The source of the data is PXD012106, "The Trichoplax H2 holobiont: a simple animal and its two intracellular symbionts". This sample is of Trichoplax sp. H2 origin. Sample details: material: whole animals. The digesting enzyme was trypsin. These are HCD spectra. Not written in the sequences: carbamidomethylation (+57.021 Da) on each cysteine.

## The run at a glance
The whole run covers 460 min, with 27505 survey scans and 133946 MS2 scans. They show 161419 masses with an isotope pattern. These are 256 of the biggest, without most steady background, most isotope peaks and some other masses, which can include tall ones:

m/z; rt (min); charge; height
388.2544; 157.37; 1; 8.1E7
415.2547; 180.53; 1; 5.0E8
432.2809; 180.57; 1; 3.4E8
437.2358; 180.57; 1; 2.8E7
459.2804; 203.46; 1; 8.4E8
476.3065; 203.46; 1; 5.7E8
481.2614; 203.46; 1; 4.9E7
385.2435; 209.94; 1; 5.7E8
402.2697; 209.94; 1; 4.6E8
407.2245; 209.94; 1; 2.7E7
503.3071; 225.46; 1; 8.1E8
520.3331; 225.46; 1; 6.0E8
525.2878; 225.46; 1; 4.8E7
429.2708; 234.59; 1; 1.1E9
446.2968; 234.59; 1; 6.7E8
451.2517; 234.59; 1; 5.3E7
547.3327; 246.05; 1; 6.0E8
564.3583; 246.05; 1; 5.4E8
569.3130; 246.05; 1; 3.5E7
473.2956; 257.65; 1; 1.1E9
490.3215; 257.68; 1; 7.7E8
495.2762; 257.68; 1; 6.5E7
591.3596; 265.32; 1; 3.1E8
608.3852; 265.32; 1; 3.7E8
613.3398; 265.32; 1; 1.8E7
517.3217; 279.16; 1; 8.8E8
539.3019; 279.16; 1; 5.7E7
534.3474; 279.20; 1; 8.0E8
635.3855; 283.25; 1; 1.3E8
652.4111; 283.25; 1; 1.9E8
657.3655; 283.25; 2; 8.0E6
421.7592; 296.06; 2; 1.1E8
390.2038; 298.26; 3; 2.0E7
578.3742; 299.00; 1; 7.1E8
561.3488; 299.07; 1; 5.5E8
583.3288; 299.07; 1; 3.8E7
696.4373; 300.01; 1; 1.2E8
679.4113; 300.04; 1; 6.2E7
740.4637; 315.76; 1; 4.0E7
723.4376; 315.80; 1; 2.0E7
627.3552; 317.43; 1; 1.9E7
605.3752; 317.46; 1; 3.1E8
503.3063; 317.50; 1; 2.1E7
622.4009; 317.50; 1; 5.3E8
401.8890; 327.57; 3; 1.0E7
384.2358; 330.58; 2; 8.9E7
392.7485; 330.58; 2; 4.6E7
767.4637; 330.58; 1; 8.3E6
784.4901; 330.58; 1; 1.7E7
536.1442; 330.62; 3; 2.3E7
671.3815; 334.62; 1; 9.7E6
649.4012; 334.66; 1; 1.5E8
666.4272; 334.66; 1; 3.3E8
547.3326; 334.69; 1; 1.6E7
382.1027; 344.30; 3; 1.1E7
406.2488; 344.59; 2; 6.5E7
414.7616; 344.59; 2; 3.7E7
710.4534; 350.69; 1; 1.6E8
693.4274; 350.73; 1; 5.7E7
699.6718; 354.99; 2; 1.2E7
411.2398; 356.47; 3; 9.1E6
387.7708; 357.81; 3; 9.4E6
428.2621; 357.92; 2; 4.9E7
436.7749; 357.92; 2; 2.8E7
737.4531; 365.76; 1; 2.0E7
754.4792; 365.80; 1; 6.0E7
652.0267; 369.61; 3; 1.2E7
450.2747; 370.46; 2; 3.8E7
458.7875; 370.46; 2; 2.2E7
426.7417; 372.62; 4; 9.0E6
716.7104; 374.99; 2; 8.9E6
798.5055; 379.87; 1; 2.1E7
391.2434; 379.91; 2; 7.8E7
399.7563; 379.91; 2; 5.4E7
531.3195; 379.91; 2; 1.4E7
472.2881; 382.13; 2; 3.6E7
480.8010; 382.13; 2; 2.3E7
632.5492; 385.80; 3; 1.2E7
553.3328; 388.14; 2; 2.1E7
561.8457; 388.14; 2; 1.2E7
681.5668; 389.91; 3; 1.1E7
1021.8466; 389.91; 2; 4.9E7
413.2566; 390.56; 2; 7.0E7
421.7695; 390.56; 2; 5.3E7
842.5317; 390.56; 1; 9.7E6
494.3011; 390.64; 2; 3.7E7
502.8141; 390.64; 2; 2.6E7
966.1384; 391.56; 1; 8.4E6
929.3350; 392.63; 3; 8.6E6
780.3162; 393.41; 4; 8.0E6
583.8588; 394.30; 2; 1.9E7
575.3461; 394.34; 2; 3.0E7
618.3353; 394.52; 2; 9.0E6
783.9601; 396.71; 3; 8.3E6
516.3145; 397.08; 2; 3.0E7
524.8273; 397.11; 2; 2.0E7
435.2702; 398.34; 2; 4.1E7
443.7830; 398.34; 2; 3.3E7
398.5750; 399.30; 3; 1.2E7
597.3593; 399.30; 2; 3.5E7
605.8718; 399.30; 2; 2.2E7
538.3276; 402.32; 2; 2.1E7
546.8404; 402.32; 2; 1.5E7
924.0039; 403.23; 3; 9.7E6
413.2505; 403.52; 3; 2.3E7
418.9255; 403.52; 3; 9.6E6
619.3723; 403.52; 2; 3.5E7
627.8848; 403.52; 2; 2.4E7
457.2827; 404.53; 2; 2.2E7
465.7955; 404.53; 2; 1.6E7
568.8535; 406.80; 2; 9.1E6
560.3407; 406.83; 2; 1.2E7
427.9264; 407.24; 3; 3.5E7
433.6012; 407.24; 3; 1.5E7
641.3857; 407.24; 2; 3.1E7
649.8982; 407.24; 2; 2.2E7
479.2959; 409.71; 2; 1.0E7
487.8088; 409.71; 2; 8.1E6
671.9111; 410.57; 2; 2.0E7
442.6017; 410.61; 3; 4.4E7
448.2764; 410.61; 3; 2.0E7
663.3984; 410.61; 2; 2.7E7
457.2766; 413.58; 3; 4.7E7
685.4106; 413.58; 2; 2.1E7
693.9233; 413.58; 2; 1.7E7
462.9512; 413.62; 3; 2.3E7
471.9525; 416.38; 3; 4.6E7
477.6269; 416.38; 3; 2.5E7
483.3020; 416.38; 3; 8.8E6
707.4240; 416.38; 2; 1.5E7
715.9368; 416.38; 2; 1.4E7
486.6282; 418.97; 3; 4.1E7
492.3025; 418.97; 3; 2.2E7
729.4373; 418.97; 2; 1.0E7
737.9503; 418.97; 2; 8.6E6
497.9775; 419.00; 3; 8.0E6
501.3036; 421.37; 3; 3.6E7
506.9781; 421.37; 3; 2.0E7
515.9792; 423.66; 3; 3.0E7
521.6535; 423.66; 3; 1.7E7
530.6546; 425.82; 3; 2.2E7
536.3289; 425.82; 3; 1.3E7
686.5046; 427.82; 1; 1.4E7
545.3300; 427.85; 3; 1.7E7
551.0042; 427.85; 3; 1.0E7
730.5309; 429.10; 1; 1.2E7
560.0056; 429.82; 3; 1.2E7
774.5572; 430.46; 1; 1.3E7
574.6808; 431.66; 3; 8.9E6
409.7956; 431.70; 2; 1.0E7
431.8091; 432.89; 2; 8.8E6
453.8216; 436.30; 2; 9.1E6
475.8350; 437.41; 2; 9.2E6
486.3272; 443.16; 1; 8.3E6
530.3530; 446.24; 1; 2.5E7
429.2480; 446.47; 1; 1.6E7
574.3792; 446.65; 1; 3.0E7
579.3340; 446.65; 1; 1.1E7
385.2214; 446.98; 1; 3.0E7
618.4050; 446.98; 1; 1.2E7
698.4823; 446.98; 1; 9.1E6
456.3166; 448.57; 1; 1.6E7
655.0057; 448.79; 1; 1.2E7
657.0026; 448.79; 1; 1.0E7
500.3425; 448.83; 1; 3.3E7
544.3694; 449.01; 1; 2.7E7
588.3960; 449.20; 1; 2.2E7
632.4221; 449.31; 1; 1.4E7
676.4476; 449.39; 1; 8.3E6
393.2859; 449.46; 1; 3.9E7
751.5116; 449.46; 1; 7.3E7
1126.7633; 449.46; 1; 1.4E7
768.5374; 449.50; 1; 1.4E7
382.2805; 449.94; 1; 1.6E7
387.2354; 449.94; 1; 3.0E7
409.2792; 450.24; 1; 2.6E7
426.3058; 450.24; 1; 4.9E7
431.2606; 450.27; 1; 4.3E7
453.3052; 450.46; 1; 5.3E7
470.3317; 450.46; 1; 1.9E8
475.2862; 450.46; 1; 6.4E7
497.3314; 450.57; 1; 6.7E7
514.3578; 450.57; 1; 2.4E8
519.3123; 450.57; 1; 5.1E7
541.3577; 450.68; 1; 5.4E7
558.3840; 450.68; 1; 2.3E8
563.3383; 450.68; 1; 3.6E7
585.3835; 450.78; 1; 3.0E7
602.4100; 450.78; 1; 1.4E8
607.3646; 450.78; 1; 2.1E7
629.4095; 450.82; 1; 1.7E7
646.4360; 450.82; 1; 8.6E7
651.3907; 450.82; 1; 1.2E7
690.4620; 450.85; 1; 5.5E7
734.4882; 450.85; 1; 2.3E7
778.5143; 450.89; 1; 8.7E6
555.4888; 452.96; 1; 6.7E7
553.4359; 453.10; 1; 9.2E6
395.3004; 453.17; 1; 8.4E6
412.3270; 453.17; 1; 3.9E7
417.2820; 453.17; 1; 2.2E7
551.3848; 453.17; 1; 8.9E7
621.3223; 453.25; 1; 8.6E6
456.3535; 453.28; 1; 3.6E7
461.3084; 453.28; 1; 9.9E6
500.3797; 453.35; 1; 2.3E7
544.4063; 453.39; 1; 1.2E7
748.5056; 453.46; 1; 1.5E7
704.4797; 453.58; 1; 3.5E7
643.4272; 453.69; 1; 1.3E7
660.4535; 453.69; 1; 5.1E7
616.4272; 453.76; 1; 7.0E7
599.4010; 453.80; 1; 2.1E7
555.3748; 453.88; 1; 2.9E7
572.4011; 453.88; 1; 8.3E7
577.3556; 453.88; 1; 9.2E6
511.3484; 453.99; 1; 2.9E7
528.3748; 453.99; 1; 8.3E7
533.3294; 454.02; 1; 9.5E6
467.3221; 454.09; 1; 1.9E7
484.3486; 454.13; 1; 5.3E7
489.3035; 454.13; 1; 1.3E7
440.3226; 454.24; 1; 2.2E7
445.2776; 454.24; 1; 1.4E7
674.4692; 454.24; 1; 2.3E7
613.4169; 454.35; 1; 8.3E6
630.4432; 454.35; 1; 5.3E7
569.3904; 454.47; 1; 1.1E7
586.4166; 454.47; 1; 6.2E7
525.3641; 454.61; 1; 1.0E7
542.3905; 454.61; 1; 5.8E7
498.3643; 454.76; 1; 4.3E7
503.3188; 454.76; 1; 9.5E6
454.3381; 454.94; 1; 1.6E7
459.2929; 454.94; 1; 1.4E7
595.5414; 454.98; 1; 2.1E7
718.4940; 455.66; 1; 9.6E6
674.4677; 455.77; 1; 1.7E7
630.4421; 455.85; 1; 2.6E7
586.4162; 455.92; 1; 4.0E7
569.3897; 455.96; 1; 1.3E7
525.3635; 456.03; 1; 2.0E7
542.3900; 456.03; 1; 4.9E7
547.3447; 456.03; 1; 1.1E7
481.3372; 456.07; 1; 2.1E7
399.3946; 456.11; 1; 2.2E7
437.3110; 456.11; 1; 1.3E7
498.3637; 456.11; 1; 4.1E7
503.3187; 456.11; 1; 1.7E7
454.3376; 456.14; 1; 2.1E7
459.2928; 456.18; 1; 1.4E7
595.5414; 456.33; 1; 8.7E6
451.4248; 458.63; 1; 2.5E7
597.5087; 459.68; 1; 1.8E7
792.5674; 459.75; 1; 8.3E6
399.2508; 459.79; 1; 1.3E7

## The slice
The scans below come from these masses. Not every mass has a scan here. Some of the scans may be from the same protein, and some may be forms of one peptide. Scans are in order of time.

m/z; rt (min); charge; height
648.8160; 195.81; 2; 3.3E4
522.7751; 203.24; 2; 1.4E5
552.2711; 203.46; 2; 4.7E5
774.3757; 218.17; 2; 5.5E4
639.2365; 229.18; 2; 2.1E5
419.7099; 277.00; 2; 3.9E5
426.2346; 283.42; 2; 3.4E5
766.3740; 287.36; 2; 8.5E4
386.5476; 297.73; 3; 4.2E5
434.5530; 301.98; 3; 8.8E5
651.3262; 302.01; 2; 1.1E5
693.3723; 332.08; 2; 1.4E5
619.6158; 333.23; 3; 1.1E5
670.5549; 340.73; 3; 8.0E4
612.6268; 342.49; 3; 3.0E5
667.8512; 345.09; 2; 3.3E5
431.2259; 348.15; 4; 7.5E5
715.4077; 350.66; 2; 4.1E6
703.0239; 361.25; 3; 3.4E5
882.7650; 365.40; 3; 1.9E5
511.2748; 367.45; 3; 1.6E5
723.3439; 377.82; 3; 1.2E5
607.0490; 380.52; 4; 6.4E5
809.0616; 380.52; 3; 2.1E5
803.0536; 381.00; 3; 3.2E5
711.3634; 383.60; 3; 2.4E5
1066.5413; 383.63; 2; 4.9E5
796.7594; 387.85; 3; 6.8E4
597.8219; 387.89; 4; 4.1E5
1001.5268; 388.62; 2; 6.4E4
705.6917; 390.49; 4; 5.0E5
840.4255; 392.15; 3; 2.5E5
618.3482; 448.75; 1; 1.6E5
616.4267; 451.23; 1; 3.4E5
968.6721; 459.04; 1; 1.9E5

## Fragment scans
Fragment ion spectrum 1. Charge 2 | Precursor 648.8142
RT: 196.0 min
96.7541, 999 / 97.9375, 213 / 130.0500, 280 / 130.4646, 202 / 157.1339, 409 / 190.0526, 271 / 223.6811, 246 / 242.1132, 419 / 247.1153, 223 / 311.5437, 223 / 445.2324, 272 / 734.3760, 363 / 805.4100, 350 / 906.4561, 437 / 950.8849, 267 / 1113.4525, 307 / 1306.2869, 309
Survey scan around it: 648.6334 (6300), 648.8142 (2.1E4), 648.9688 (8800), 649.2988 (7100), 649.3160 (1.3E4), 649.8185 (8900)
Top hit: ASTMTASNSTVAR
Assignment confidence: 90%
Assigned peaks: 242.1132 b3-H2O | 734.3760 y7 | 805.4100 y8 | 906.4561 y9

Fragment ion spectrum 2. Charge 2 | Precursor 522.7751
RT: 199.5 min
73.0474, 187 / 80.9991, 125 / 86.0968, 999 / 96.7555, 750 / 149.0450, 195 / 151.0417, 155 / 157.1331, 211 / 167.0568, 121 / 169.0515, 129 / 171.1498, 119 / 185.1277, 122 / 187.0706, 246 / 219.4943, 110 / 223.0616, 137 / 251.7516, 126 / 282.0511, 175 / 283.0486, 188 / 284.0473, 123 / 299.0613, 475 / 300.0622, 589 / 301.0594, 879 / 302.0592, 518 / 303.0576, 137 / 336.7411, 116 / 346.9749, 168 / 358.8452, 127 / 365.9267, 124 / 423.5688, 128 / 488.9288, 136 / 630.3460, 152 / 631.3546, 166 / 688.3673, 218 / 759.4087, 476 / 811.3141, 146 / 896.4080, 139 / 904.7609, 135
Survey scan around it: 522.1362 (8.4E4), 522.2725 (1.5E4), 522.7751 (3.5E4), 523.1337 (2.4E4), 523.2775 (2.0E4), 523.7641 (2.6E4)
Top hit: DAVAGAAATAAR
Assignment confidence: 90%
Assigned peaks: 187.0706 b2 | 631.3546 y7 | 688.3673 y8 | 759.4087 y9

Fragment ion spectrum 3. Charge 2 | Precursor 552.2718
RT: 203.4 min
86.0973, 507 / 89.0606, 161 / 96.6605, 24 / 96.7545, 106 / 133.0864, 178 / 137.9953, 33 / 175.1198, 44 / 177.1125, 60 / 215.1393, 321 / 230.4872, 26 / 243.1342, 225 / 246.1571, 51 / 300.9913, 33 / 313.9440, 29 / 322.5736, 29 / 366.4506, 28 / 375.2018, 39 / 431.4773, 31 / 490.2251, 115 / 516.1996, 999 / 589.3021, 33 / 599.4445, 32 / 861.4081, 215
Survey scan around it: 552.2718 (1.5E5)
Top hit: LEGTNVDEAR
Assignment confidence: 99%
Assigned peaks: 86.0973 L/I immonium | 175.1198 y1 | 215.1393 a2 | 243.1342 b2 | 246.1571 y2 | 375.2018 y3 | 490.2251 y4 | 589.3021 y5 | 861.4081 y8

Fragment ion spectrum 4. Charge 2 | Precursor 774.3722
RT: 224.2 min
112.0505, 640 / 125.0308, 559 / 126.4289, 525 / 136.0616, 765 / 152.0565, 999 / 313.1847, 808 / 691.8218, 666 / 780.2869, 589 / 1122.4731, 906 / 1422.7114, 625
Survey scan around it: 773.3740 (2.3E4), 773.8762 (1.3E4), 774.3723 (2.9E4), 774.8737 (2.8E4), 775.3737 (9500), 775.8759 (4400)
Top hit: VAAALPGM[Oxidation]ESAQDSGK
Assignment confidence: 60%
Other possibilities: something unlisted, 40%
Assigned peaks: 313.1847 b4 | 1122.4731 y11

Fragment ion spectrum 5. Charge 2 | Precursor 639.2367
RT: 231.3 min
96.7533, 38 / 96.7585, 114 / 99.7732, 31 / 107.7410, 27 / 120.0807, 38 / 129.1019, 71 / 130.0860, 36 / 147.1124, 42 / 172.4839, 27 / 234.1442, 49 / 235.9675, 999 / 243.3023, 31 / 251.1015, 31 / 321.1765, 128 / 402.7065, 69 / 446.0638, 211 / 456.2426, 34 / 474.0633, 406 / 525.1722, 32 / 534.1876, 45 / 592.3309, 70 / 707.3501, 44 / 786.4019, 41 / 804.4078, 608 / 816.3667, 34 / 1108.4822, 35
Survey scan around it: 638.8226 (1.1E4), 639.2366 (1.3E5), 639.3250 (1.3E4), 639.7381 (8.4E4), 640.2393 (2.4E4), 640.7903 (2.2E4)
Top hit: no reliable match

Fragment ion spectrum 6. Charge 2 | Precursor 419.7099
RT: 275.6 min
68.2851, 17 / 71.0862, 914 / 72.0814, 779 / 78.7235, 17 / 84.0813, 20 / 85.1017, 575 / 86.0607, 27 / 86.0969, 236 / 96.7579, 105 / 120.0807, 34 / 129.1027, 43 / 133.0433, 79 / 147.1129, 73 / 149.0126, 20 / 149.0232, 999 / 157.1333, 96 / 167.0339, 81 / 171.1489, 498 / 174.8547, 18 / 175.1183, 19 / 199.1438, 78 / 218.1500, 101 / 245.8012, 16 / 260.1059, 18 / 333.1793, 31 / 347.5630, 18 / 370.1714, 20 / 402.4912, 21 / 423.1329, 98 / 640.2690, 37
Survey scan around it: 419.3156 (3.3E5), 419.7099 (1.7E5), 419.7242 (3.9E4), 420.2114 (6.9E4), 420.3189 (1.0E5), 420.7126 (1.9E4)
Top hit: VVCFDAK
Assignment confidence: 95%
Assigned peaks: 72.0814 V immonium | 84.0813 K-NH3 immonium | 120.0807 F immonium | 129.1027 y1-H2O | 133.0433 C(cam) immonium | 147.1129 y1 | 171.1489 a2 | 199.1438 b2 | 218.1500 y2 | 333.1793 y3 | 370.1714 y6 2+ | 423.1329 internal CFD | 640.2690 y5

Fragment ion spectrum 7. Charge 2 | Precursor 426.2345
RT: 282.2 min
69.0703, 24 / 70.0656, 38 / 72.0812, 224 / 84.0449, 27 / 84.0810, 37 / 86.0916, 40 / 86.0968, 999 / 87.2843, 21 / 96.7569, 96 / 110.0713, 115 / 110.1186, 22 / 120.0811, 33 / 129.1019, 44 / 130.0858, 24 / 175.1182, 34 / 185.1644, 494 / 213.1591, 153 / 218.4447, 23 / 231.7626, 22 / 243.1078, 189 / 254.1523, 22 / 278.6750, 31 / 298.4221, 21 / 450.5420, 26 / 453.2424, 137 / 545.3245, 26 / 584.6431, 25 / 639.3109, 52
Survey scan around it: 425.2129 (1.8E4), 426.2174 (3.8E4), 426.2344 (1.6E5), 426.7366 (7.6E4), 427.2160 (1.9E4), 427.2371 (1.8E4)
Top hit: IVADPLHS
Assignment confidence: 75%
Other possibilities: something unlisted, 25%
Assigned peaks: 70.0656 P immonium | 72.0812 V immonium | 86.0968 L/I immonium | 110.0713 H immonium | 185.1644 a2 | 213.1591 b2 | 243.1078 y2 | 453.2424 y4 | 639.3109 y6

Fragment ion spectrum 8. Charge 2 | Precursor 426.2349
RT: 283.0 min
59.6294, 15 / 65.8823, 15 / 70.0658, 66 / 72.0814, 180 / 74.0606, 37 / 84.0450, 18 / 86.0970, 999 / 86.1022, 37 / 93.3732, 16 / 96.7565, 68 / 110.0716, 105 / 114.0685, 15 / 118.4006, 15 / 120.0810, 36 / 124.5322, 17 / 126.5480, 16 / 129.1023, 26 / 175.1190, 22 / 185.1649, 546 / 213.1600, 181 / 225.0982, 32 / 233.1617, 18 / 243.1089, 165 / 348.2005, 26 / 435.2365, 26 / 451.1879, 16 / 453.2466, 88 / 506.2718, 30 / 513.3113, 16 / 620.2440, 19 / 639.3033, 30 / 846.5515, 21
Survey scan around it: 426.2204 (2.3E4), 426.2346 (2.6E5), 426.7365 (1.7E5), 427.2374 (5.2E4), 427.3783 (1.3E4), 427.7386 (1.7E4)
Top hit: IVADPLHS
Assignment confidence: 80%
Other possibilities: something unlisted, 20%
Assigned peaks: 70.0658 P immonium | 72.0814 V immonium | 86.0970 L/I immonium | 110.0716 H immonium | 185.1649 a2 | 213.1600 b2 | 225.0982 y2-H2O | 243.1089 y2 | 348.2005 internal PLH | 435.2365 y4-H2O | 453.2466 y4 | 639.3033 y6

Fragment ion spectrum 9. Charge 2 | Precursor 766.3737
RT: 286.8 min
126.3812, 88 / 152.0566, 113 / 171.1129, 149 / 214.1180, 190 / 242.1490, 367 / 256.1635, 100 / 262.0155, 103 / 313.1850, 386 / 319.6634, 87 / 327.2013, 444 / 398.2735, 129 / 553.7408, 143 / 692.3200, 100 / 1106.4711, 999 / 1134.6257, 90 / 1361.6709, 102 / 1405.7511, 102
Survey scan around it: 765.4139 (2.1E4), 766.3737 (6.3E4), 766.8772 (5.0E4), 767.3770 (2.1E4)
Top hit: VAAALPGMESAQDSGK
Assignment confidence: 90%
Assigned peaks: 171.1129 b2 | 214.1180 internal AAA | 242.1490 b3 | 256.1635 internal AAL | 313.1850 b4 | 327.2013 internal AAAL | 553.7408 y11 2+ | 692.3200 y7 | 1106.4711 y11

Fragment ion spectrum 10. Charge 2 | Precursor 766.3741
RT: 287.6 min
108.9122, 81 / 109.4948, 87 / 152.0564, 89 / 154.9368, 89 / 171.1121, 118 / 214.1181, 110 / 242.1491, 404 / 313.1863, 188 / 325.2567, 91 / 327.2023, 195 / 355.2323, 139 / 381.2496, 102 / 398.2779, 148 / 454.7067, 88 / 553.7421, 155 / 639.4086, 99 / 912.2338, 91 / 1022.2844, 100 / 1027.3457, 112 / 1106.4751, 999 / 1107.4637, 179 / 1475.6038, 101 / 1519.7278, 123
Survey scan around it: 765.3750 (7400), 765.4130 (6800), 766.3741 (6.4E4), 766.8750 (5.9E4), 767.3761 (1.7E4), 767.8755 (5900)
The same precursor as scan 9. Shared peaks include that scan's b2, b3, b4, y11 and y11 2+.
Top hit: VAAALPGMESAQDSGK
Assignment confidence: 90%
Assigned peaks: 171.1121 b2 | 214.1181 internal AAA | 242.1491 b3 | 313.1863 b4 | 327.2023 internal AAAL | 553.7421 y11 2+ | 1106.4751 y11

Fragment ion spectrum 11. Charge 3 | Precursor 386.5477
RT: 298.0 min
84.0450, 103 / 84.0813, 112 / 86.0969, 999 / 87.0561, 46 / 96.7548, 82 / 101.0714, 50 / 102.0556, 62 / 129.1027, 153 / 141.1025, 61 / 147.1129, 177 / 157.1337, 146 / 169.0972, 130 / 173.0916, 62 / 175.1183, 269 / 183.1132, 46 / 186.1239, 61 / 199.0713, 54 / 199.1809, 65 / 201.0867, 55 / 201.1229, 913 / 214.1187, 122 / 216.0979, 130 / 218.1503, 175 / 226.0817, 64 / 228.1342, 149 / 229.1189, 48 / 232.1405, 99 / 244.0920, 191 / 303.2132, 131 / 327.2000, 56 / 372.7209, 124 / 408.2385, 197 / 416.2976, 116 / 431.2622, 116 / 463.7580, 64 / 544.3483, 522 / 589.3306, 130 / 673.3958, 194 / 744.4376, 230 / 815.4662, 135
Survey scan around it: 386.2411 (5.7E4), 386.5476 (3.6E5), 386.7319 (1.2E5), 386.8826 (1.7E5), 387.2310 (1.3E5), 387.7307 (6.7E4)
Top hit: VNEAAEQIKR
Assignment confidence: 99%
Assigned peaks: 84.0450 E-H2O immonium | 84.0813 K-NH3 immonium | 86.0969 L/I immonium | 87.0561 N immonium | 101.0714 Q immonium | 102.0556 E immonium | 173.0916 internal EA-CO | 175.1183 y1 | 186.1239 a2 | 201.0867 internal EA | 214.1187 b2 | 216.0979 internal NE-CO | 226.0817 internal NE-H2O | 244.0920 internal NE | 303.2132 y2 | 372.7209 y6 2+ | 408.2385 y7 2+ | 416.2976 y3 | 463.7580 y8-H2O 2+ | 544.3483 y4 | 673.3958 y5 | 744.4376 y6 | 815.4662 y7

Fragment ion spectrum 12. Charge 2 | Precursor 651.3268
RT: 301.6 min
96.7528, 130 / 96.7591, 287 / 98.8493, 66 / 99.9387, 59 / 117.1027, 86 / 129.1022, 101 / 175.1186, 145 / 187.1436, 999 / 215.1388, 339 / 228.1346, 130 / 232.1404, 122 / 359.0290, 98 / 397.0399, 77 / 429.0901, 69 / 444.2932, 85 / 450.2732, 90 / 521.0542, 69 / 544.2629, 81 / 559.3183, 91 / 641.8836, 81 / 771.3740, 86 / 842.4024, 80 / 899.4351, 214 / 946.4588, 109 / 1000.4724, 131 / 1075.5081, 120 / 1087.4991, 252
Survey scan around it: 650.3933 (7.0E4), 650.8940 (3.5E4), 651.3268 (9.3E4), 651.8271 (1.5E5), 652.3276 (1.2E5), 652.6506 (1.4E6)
Top hit: TLSTGASGSEHVR
Assignment confidence: 99%
Assigned peaks: 175.1186 y1 | 187.1436 a2 | 215.1388 b2 | 544.2629 y11 2+ | 771.3740 y7 | 842.4024 y8 | 899.4351 y9 | 1000.4724 y10 | 1087.4991 y11

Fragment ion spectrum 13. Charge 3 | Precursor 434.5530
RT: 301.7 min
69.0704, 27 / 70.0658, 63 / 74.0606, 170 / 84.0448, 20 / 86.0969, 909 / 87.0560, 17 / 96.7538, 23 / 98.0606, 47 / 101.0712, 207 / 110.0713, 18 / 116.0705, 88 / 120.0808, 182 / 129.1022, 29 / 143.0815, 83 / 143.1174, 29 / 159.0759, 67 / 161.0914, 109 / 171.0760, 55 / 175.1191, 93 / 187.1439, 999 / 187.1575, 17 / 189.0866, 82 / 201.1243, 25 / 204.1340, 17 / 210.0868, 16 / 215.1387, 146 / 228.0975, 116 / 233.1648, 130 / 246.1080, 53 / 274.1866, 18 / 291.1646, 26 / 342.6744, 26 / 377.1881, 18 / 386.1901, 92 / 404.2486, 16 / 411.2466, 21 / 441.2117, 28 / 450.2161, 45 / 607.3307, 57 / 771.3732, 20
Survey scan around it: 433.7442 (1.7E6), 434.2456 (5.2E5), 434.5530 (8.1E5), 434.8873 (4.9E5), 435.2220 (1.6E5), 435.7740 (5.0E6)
Same neutral mass as scan 12, in a different charge state and at about the same time. Shared peaks include that scan's b2, y1 and y7.
Top hit: TLSTGASGSEHVR
Assignment confidence: 99%
Assigned peaks: 74.0606 a1 | 84.0448 E-H2O immonium | 86.0969 L/I immonium | 110.0713 H immonium | 159.0759 internal TG | 161.0914 internal ST-CO | 171.0760 internal ST-H2O | 175.1191 y1 | 187.1439 a2 | 189.0866 internal ST | 201.1243 internal LS | 215.1387 b2 | 228.0975 internal STG-H2O | 246.1080 internal STG | 274.1866 y2 | 342.6744 y6 2+ | 377.1881 y7-H2O 2+ | 386.1901 y7 2+ | 411.2466 y3 | 441.2117 y9-H2O 2+ | 450.2161 y9 2+ | 771.3732 y7

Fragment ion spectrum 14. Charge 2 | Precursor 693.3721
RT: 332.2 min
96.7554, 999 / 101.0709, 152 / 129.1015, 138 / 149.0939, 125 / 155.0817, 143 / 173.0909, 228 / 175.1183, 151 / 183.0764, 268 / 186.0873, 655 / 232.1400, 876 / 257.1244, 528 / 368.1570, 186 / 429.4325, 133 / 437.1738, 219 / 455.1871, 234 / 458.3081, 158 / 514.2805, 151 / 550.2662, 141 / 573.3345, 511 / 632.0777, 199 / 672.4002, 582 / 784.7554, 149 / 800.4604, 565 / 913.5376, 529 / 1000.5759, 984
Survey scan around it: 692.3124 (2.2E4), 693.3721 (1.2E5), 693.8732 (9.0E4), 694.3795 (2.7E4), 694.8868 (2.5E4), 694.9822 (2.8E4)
Top hit: EAGQSLQVDLIGR
Assignment confidence: 99%
Assigned peaks: 101.0709 Q immonium | 173.0909 a2 | 175.1183 y1 | 183.0764 b2-H2O | 186.0873 internal GQ | 232.1400 y2 | 257.1244 internal AGQ | 368.1570 b4-H2O | 455.1871 b5-H2O | 458.3081 y4 | 573.3345 y5 | 672.4002 y6 | 800.4604 y7 | 913.5376 y8 | 1000.5759 y9

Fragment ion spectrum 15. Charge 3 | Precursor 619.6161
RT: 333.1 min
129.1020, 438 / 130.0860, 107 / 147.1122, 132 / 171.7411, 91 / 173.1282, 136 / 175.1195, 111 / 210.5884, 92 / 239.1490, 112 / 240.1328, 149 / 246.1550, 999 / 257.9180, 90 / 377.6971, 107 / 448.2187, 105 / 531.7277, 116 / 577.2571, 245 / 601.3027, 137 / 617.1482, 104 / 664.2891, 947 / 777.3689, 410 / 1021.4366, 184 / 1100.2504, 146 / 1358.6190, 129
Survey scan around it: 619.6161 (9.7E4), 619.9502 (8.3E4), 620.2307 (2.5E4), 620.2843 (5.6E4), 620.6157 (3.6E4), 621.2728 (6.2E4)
Top hit: QKDVFAM[Oxidation]EDLSESDAR
Assignment confidence: 90%
Assigned peaks: 175.1195 y1 | 239.1490 b2-H2O | 240.1328 b2-NH3 | 246.1550 y2 | 448.2187 y4 | 531.7277 b9-H2O 2+ | 577.2571 y5 | 601.3027 b5-NH3 | 664.2891 y6 | 777.3689 y7 | 1021.4366 y9

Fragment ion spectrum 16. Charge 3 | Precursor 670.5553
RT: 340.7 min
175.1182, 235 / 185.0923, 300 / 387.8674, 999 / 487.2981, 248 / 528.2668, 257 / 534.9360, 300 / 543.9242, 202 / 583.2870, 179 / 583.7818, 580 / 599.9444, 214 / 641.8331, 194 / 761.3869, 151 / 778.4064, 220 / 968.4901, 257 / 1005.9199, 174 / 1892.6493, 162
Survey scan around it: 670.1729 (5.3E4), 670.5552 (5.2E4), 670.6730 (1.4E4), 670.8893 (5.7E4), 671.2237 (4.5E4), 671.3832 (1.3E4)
Top hit: no confident match

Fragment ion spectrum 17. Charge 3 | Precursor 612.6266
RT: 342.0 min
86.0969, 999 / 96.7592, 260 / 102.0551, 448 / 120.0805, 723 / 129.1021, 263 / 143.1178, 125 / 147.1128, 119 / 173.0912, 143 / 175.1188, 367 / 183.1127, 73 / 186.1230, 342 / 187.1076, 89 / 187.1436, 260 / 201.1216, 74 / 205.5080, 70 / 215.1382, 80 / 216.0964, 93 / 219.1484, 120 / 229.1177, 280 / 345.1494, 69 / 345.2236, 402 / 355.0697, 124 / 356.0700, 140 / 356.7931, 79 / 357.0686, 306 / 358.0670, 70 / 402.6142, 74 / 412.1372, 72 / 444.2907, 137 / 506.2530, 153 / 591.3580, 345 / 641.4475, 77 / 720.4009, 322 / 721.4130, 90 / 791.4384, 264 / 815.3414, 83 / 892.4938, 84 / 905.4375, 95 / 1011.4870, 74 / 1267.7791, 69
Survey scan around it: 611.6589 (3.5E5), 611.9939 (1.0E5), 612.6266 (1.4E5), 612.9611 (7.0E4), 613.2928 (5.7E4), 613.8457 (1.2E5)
Top hit: IDVDENEETAEFVGIR
Assignment confidence: 99%
Assigned peaks: 86.0969 L/I immonium | 102.0551 E immonium | 120.0805 F immonium | 173.0912 internal TA | 175.1188 y1 | 201.1216 a2 | 229.1177 b2 | 345.2236 y3 | 444.2907 y4 | 591.3580 y5 | 720.4009 y6 | 791.4384 y7 | 815.3414 b7 | 892.4938 y8

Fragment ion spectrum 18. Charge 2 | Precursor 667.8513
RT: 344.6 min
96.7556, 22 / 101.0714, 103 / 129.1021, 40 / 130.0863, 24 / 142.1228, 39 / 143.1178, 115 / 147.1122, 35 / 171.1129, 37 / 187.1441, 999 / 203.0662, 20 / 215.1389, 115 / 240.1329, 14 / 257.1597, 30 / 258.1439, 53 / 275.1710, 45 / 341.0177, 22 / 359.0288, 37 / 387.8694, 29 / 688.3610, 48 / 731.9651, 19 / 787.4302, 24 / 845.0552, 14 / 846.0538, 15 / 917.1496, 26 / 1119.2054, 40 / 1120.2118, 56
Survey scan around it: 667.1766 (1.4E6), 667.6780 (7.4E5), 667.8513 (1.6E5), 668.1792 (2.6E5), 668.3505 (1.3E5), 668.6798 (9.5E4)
Top hit: GIETFVPDTISR
Assignment confidence: 80%
Other possibilities: something unlisted, 20%
Assigned peaks: 143.1178 a2 | 171.1129 b2 | 688.3610 y6 | 787.4302 y7

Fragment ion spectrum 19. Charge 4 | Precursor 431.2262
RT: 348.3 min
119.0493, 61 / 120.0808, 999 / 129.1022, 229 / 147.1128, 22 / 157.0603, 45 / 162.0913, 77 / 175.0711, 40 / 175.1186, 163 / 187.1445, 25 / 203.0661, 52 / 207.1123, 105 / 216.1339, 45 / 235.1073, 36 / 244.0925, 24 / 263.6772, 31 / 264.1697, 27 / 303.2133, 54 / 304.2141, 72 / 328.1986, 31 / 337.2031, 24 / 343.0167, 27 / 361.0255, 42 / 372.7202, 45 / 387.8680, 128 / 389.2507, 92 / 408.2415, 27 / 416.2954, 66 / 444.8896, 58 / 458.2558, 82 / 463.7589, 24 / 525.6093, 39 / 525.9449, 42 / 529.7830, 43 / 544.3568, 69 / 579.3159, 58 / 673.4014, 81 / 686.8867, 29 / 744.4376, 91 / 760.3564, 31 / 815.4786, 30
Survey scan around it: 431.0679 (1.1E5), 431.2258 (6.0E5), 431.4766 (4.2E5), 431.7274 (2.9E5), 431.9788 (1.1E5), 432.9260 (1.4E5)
Compared with scan 11, this peptide measures about 564.25 Da heavier. Recurring here: scan 11's y2, y3, y4, y5, y6, y6 2+, y7 and y7 2+.
Top hit: FSDSKVNEAAEQIKR
Assignment confidence: 99%
Assigned peaks: 120.0808 F immonium | 175.0711 internal SD-CO | 175.1186 y1 | 203.0661 internal SD | 207.1123 a2 | 216.1339 internal SK | 235.1073 b2 | 244.0925 internal NE | 264.1697 y4-NH3 2+ | 303.2133 y2 | 328.1986 y5-H2O 2+ | 337.2031 y5 2+ | 372.7202 y6 2+ | 408.2415 y7 2+ | 416.2954 y3 | 458.2558 y12 3+ | 463.7589 y8-H2O 2+ | 525.6093 y14 3+ | 525.9449 y14 3+ iso1 | 529.7830 y9 2+ | 544.3568 y4 | 579.3159 y10 2+ | 673.4014 y5 | 686.8867 y12 2+ | 744.4376 y6 | 760.3564 b7-H2O | 815.4786 y7

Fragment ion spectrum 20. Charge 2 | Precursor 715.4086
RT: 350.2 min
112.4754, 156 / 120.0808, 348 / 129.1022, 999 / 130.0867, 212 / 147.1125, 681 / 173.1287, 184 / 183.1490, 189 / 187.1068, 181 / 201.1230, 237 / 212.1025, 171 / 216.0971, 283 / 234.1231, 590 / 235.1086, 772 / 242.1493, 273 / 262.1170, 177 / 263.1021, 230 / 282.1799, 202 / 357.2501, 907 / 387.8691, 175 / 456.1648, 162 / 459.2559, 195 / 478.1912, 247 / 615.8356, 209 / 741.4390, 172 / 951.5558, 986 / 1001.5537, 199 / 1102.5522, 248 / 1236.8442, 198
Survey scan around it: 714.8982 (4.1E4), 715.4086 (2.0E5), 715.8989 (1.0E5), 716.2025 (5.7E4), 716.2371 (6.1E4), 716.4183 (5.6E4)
Top hit: unassigned

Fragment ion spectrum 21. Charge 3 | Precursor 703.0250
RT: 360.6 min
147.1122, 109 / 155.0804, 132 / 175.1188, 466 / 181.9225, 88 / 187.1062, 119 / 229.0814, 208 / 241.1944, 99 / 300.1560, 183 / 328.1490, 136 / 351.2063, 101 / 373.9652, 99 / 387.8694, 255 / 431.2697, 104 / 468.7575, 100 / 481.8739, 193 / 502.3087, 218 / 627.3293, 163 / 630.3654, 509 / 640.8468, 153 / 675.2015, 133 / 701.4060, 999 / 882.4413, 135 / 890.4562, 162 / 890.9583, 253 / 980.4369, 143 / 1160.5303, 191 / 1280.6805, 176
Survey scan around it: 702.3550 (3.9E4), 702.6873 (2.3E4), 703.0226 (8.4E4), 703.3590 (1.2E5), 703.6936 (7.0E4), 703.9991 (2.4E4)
Top hit: [Acetyl]-ADVNEQKGFEFVAQAQKR
Assignment confidence: 99%
Assigned peaks: 175.1188 y1 | 229.0814 b2 | 300.1560 a3 | 328.1490 b3 | 351.2063 y6 2+ | 431.2697 y3 | 502.3087 y4 | 630.3654 y5 | 640.8468 y11 2+ | 701.4060 y6 | 890.4562 y15 2+ | 890.9583 y15 2+ iso1 | 1160.5303 b10 | 1280.6805 y11

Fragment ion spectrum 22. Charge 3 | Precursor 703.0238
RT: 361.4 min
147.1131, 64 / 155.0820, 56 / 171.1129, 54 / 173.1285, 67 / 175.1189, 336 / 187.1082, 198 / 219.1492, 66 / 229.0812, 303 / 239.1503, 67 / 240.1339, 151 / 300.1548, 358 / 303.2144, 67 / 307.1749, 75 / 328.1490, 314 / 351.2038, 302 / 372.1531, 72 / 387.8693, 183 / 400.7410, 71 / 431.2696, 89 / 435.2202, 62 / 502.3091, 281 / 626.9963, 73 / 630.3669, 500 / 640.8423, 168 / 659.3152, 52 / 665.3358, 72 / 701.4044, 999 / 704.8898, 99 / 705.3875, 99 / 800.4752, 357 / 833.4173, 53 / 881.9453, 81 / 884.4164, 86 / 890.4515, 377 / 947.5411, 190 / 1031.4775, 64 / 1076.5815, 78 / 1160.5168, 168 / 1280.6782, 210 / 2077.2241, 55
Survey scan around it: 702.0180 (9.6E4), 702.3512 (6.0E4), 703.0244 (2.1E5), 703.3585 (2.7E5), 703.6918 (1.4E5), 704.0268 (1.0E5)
Same precursor as scan 21. Shared peaks include that scan's y3, y4, y5, y6, y6 2+, y11, y11 2+ and y15 2+.
Top hit: [Acetyl]-ADVNEQKGFEFVAQAQKR
Assignment confidence: 99%
Assigned peaks: 171.1129 internal VA | 175.1189 y1 | 229.0812 b2 | 300.1548 a3 | 303.2144 y2 | 307.1749 y5-NH3 2+ | 328.1490 b3 | 351.2038 y6 2+ | 372.1531 internal NEQ | 400.7410 y7 2+ | 431.2696 y3 | 502.3091 y4 | 626.9963 y16 3+ | 630.3669 y5 | 640.8423 y11 2+ | 665.3358 y17 3+ | 701.4044 y6 | 704.8898 y12 2+ | 705.3875 y12 2+ iso1 | 800.4752 y7 | 881.9453 y15-NH3 2+ | 884.4164 b8 | 890.4515 y15 2+ | 947.5411 y8 | 1031.4775 b9 | 1076.5815 y9 | 1160.5168 b10 | 1280.6782 y11

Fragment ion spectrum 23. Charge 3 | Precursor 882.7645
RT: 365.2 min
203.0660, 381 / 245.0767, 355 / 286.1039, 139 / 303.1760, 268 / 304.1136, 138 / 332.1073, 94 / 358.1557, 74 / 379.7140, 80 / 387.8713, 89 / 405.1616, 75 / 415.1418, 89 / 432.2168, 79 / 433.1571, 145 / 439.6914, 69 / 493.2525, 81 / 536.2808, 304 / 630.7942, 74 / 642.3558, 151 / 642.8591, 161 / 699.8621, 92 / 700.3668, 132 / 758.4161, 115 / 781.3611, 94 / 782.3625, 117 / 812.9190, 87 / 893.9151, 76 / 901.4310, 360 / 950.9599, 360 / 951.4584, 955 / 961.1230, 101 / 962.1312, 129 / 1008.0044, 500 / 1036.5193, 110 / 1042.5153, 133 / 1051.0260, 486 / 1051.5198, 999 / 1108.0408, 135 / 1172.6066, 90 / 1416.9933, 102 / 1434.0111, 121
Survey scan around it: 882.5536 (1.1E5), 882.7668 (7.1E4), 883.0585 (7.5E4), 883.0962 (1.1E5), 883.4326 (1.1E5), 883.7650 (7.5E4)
Top hit: TSDELSIVCQDDIVPTDVQAERR
Assignment confidence: 90%
Assigned peaks: 286.1039 b3-H2O | 304.1136 b3 | 332.1073 internal SDE | 379.7140 y6 2+ | 405.1616 a4 | 415.1418 b4-H2O | 433.1571 b4 | 536.2808 y9 2+ | 642.3558 y11 2+ | 642.8591 y11 2+ iso1 | 699.8621 y12 2+ | 700.3668 y12 2+ iso1 | 758.4161 y6 | 901.4310 y15 2+ | 950.9599 y16 2+ | 1042.5153 y18-NH3 2+ | 1051.0260 y18 2+ | 1051.5198 y18 2+ iso1

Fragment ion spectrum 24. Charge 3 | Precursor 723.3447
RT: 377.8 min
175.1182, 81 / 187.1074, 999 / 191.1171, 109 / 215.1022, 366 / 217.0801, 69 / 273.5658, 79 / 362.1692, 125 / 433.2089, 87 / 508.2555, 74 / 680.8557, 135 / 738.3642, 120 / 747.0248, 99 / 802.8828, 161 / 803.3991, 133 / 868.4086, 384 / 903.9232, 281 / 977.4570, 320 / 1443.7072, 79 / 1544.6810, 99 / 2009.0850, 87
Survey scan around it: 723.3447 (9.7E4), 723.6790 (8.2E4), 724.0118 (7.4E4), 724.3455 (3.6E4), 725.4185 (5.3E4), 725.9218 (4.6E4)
Top hit: DVFAMEDLSESDAREIAAAK
Assignment confidence: 90%
Assigned peaks: 187.1074 a2 | 215.1022 b2 | 217.0801 internal SE | 362.1692 b3 | 433.2089 b4 | 680.8557 y13 2+ | 738.3642 y14 2+ | 802.8828 y15 2+ | 868.4086 y16 2+ | 903.9232 y17 2+ | 977.4570 y18 2+

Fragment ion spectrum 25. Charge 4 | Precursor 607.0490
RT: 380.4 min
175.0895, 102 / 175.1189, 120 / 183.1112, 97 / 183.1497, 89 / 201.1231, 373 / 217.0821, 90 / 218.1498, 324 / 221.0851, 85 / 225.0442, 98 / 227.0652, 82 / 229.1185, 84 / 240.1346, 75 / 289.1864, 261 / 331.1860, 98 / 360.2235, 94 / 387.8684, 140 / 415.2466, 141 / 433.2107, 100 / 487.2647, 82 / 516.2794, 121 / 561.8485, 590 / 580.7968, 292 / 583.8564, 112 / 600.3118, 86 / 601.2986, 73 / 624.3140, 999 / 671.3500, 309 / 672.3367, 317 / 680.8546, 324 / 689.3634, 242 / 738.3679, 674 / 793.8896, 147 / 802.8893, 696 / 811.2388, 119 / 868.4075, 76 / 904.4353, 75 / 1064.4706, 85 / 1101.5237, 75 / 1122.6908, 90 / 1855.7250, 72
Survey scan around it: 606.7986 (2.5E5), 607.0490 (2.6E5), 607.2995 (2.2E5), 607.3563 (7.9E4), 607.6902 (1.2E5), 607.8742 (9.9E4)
Top hit: QKDVFAMEDLSESDAREIAAAK with an M+1 precursor
Assignment confidence: 99%
Assigned peaks: 201.1231 y2-NH3 | 217.0821 internal SE | 218.1498 y2 | 229.1185 internal DL | 240.1346 b2-NH3 | 289.1864 y3 | 360.2235 y4 | 415.2466 y8 2+ | 433.2107 internal DVFA | 516.2794 y10 2+ | 580.7968 y11 2+ | 600.3118 b5-H2O | 601.2986 b5-NH3 | 624.3140 y12 2+ | 671.3500 b6-H2O | 672.3367 b6-NH3 | 680.8546 y13 2+ | 689.3634 b6 | 738.3679 y14 2+ | 793.8896 y15-H2O 2+ | 802.8893 y15 2+ | 868.4075 y16 2+ | 1064.4706 b9

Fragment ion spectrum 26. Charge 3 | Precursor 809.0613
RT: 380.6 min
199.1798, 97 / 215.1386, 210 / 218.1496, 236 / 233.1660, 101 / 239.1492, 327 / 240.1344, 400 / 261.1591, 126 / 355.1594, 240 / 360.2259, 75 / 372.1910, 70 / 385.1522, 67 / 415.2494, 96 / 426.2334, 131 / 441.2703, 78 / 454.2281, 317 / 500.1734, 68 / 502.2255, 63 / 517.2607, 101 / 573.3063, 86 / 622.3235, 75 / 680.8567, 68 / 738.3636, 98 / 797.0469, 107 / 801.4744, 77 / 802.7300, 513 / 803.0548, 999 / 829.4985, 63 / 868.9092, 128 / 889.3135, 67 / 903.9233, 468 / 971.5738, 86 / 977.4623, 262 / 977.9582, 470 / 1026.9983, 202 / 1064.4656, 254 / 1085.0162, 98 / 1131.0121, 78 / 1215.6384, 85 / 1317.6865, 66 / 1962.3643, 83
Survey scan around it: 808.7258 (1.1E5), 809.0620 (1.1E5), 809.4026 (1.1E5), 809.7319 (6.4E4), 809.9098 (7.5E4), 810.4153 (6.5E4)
Top hit: QKDVFAMEDLSESDAREIAAAK with an M+1 precursor
Assignment confidence: 90%
Assigned peaks: 218.1496 y2 | 239.1492 b2-H2O | 240.1344 b2-NH3 | 355.1594 b3-NH3 | 360.2259 y4 | 372.1910 b3 | 415.2494 y8 2+ | 454.2281 b4-NH3 | 680.8567 y13 2+ | 738.3636 y14 2+ | 802.7300 p-H2O 3+ | 803.0548 p-NH3 3+ | 829.4985 y8 | 903.9233 y17 2+ | 977.4623 y18 2+ | 977.9582 y18 2+ iso1 | 1026.9983 y19 2+ | 1064.4656 b9 | 1131.0121 b21-NH3 2+

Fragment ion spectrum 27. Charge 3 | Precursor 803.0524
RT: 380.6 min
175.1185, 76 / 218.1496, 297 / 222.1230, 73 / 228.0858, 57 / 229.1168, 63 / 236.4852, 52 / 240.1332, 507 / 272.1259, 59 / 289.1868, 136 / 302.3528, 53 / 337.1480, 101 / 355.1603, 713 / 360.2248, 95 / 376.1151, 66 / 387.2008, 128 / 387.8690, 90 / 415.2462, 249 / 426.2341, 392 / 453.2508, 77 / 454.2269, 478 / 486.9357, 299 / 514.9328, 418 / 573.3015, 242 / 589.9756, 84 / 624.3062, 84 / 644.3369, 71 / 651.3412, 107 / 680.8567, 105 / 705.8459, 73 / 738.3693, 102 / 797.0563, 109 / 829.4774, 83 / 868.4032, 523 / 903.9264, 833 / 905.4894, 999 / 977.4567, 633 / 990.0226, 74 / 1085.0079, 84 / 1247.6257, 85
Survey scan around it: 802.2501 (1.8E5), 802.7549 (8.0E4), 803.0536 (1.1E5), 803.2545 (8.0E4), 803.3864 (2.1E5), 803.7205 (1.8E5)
Against scan 24, this peptide measures about 239.12 Da heavier. Shared peaks include that scan's y13 2+, y14 2+, y16 2+, y17 2+ and y18 2+. Shifted by that mass: scan 24's b2 to 454.2269 (b4 here).
Top hit: [Gln->pyro-Glu]-QKDVFAMEDLSESDAREIAAAK
Assignment confidence: 99%
Assigned peaks: 218.1496 y2 | 222.1230 b2-H2O | 229.1168 internal DL | 240.1332 b2 | 289.1868 y3 | 337.1480 b3-H2O | 355.1603 b3 | 360.2248 y4 | 376.1151 internal MED | 415.2462 y8 2+ | 426.2341 a4 | 454.2269 b4 | 624.3062 y12 2+ | 680.8567 y13 2+ | 738.3693 y14 2+ | 797.0563 p-H2O 3+ | 829.4774 y8 | 868.4032 y16 2+ | 903.9264 y17 2+ | 977.4567 y18 2+ | 1247.6257 y12

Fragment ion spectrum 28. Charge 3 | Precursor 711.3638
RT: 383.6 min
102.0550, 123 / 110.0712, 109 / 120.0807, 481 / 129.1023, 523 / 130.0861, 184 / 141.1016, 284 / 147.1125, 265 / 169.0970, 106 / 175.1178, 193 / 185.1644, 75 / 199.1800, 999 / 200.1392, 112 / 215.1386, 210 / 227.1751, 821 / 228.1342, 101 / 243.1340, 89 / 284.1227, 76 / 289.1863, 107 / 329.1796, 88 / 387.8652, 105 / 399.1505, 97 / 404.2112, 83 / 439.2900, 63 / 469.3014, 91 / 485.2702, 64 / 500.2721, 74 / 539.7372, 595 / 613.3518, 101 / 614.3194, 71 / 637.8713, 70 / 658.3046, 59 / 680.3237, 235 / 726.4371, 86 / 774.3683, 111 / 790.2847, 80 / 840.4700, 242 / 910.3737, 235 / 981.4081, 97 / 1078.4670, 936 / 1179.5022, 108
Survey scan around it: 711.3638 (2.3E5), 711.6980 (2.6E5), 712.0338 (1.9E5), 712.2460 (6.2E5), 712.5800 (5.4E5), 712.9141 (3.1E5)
Top hit: ILLESGLNITPADDFEDAAK
Assignment confidence: 99%
Assigned peaks: 102.0550 E immonium | 120.0807 F immonium | 129.1023 y1-H2O | 130.0861 y1-NH3 | 141.1016 internal PA-CO | 147.1125 y1 | 169.0970 internal PA | 199.1800 a2 | 200.1392 y2-H2O | 215.1386 internal IT | 227.1751 b2 | 228.1342 internal LN | 243.1340 internal LE | 284.1227 internal PAD | 289.1863 y3 | 329.1796 internal NIT | 399.1505 internal PADD | 404.2112 y4 | 469.3014 b4 | 539.7372 y10 2+ | 613.3518 b6 | 680.3237 y6 | 726.4371 b7 | 840.4700 b8 | 910.3737 y8 | 981.4081 y9 | 1078.4670 y10 | 1179.5022 y11

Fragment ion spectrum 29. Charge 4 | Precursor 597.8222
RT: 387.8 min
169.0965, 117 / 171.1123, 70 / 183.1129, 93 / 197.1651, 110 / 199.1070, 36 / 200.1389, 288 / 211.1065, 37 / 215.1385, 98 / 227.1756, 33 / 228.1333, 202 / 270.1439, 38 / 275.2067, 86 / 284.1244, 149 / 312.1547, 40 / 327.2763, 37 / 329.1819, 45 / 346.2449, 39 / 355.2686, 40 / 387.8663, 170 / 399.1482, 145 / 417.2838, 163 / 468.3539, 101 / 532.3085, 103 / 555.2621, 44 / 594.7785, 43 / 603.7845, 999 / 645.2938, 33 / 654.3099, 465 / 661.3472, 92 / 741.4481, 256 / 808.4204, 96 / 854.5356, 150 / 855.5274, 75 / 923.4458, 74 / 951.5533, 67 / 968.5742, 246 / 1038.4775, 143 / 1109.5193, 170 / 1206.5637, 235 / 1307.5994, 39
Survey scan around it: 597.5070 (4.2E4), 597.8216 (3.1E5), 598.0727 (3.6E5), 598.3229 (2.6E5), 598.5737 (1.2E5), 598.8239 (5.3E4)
Top hit: KILLESGLNITPADDFEDAAKK
Assignment confidence: 99%
Assigned peaks: 169.0965 internal PA | 171.1123 internal GL | 199.1070 internal TP | 200.1389 internal AK | 215.1385 internal IT | 227.1756 internal IL | 228.1333 internal LN | 270.1439 y7 3+ | 275.2067 y2 | 284.1244 internal PAD | 327.2763 a3 | 329.1819 internal NIT | 346.2449 y3 | 355.2686 b3 | 399.1482 internal PADD | 417.2838 y4 | 468.3539 b4 | 532.3085 y5 | 555.2621 y10 2+ | 594.7785 y11-H2O 2+ | 603.7845 y11 2+ | 645.2938 y12-H2O 2+ | 654.3099 y12 2+ | 661.3472 y6 | 741.4481 b7 | 808.4204 y7 | 854.5356 b8 | 923.4458 y8 | 951.5533 b9-NH3 | 968.5742 b9 | 1038.4775 y9 | 1109.5193 y10 | 1206.5637 y11 | 1307.5994 y12

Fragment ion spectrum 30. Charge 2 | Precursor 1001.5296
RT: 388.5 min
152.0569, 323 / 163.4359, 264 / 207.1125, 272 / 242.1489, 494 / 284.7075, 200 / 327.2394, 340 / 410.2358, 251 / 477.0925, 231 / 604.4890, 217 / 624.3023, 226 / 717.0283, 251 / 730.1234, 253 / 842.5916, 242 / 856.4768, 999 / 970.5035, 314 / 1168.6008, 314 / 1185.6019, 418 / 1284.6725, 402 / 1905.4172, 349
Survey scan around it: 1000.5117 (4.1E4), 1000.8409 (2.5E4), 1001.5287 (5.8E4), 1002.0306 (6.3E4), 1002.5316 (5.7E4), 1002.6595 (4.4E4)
Top hit: ALGLEFSVNTNPIEAGLEK
Assignment confidence: 90%
Assigned peaks: 242.1489 b3 | 856.4768 y8 | 970.5035 y9 | 1185.6019 y11 | 1284.6725 y12

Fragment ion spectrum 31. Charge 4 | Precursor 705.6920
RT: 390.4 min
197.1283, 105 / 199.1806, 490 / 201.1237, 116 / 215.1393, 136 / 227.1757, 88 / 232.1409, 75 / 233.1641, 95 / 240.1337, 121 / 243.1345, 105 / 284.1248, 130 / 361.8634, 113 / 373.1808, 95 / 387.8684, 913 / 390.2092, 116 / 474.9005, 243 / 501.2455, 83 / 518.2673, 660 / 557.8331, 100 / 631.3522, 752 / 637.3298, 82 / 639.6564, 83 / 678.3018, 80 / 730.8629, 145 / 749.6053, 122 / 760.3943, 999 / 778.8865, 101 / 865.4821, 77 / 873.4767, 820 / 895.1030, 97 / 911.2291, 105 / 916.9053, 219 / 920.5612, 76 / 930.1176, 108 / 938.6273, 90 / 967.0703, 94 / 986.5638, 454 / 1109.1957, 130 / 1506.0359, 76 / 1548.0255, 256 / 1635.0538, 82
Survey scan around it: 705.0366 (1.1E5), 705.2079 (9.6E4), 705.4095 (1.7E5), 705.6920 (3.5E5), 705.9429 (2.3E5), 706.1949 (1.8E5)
Top hit: none found

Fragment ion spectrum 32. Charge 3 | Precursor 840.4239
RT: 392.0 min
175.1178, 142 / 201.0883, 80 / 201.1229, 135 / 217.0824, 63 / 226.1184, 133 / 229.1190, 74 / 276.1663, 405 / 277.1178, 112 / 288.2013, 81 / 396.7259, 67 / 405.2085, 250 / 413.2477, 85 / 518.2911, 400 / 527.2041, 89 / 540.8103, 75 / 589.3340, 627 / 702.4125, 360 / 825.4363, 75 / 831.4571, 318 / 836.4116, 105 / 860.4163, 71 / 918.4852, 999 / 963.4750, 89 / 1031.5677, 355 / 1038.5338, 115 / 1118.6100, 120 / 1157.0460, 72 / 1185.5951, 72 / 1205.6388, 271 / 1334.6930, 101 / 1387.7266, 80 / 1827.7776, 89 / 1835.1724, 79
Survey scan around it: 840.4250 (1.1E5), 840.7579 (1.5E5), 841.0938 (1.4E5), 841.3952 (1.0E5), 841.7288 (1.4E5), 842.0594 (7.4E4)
Top hit: GIKNPQGEDVFESSLSELALETR
Assignment confidence: 99%
Assigned peaks: 175.1178 y1 | 201.1229 internal SL | 217.0824 internal ES | 226.1184 internal PQ | 276.1663 y2 | 277.1178 internal FE | 405.2085 y3 | 413.2477 b4 | 518.2911 y4 | 589.3340 y5 | 702.4125 y6 | 831.4571 y7 | 836.4116 b16-NH3 2+ | 918.4852 y8 | 1031.5677 y9 | 1038.5338 b10 | 1118.6100 y10 | 1185.5951 b11 | 1205.6388 y11 | 1334.6930 y12

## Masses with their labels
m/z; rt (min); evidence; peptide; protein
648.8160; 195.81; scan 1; ASTMTASNSTVAR; Secretory carrier-associated membrane protein (B3RRL4)
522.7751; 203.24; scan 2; DAVAGAAATAAR; Secretory carrier-associated membrane protein (B3RRL4)
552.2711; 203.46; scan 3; LEGTNVDEAR; Succinate--CoA ligase [GDP-forming] subunit beta, mitochondrial (B3RUL6)
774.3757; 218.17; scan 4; VAAALPGM[Oxidation]ESAQDSGK (uncertain); Rab6 (B3RUC8), if the peptide is right
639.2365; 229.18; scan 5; unlabelled; -
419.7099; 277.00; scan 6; VVCFDAK; Succinate--CoA ligase [GDP-forming] subunit beta, mitochondrial (B3RUL6)
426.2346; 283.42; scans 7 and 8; IVADPLHS (uncertain); Dimethylglycine dehydrogenase (B3RR61), if the peptide is right
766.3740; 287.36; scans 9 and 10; VAAALPGMESAQDSGK; Rab6 (B3RUC8)
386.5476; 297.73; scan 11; VNEAAEQIKR; Succinate--CoA ligase [GDP-forming] subunit beta, mitochondrial (B3RUL6)
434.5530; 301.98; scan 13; TLSTGASGSEHVR; Uncharacterized protein (B3S2H3)
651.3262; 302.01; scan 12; TLSTGASGSEHVR; Uncharacterized protein (B3S2H3)
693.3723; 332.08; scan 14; EAGQSLQVDLIGR; Dimethylglycine dehydrogenase (B3RR61)
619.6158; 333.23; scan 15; QKDVFAM[Oxidation]EDLSESDAR; Succinate--CoA ligase [GDP-forming] subunit beta, mitochondrial (B3RUL6)
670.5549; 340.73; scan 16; unlabelled; -
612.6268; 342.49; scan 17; IDVDENEETAEFVGIR; Thioredoxin (B3SC05)
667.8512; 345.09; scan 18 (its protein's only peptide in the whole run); GIETFVPDTISR (uncertain); NADH dehydrogenase [ubiquinone] 1 alpha subcomplex subunit 11 (B3S111), if the peptide is right (rests on one peptide)
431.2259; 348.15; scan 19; FSDSKVNEAAEQIKR; Succinate--CoA ligase [GDP-forming] subunit beta, mitochondrial (B3RUL6)
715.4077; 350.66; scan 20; unlabelled; -
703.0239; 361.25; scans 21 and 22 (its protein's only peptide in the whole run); [Acetyl]-ADVNEQKGFEFVAQAQKR; Alpha-soluble NSF attachment protein (B3SAL0) (rests on one peptide)
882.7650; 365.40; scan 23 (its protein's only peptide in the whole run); TSDELSIVCQDDIVPTDVQAERR; Uncharacterized protein (B3RMP3) (rests on one peptide)
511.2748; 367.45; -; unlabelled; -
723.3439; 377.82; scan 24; DVFAMEDLSESDAREIAAAK; Succinate--CoA ligase [GDP-forming] subunit beta, mitochondrial (B3RUL6)
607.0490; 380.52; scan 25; QKDVFAMEDLSESDAREIAAAK with an M+1 precursor; Succinate--CoA ligase [GDP-forming] subunit beta, mitochondrial (B3RUL6)
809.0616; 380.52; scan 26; QKDVFAMEDLSESDAREIAAAK with an M+1 precursor; Succinate--CoA ligase [GDP-forming] subunit beta, mitochondrial (B3RUL6)
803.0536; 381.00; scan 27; [Gln->pyro-Glu]-QKDVFAMEDLSESDAREIAAAK; Succinate--CoA ligase [GDP-forming] subunit beta, mitochondrial (B3RUL6)
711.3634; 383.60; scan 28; ILLESGLNITPADDFEDAAK; Succinate--CoA ligase [GDP-forming] subunit beta, mitochondrial (B3RUL6)
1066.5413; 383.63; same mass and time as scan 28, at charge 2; ILLESGLNITPADDFEDAAK; Succinate--CoA ligase [GDP-forming] subunit beta, mitochondrial (B3RUL6)
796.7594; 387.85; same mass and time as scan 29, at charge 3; KILLESGLNITPADDFEDAAKK; Succinate--CoA ligase [GDP-forming] subunit beta, mitochondrial (B3RUL6)
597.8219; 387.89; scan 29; KILLESGLNITPADDFEDAAKK; Succinate--CoA ligase [GDP-forming] subunit beta, mitochondrial (B3RUL6)
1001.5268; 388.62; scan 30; ALGLEFSVNTNPIEAGLEK; Dimethylglycine dehydrogenase (B3RR61)
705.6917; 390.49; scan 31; unlabelled; -
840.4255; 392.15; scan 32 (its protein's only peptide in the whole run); GIKNPQGEDVFESSLSELALETR; Nuclear pore protein (B3RJ10) (rests on one peptide)
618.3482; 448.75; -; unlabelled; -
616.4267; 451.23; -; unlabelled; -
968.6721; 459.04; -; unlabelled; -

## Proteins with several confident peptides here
- Scans 1 and 2: 2 peptides of Secretory carrier-associated membrane protein (TRIADDRAFT_54284, B3RRL4, Trichoplax adhaerens). These scans cover residues 46-58 and 317-328 of its 370 residues.
- Scans 3, 6, 11, 15, 19, 24, 25, 26, 27, 28 and 29: 9 peptides of Succinate--CoA ligase [GDP-forming] subunit beta, mitochondrial (TRIADDRAFT_55336, B3RUL6, Trichoplax adhaerens). These scans cover residues 209-223, 249-255, 266-287 and 389-420 of its 426 residues.
- Scans 14 and 30: 2 peptides of Dimethylglycine dehydrogenase (TRIADDRAFT_54121, B3RR61, Trichoplax adhaerens). These scans cover residues 748-766 and 845-857 of its 870 residues. Scans 7 and 8 may belong here too.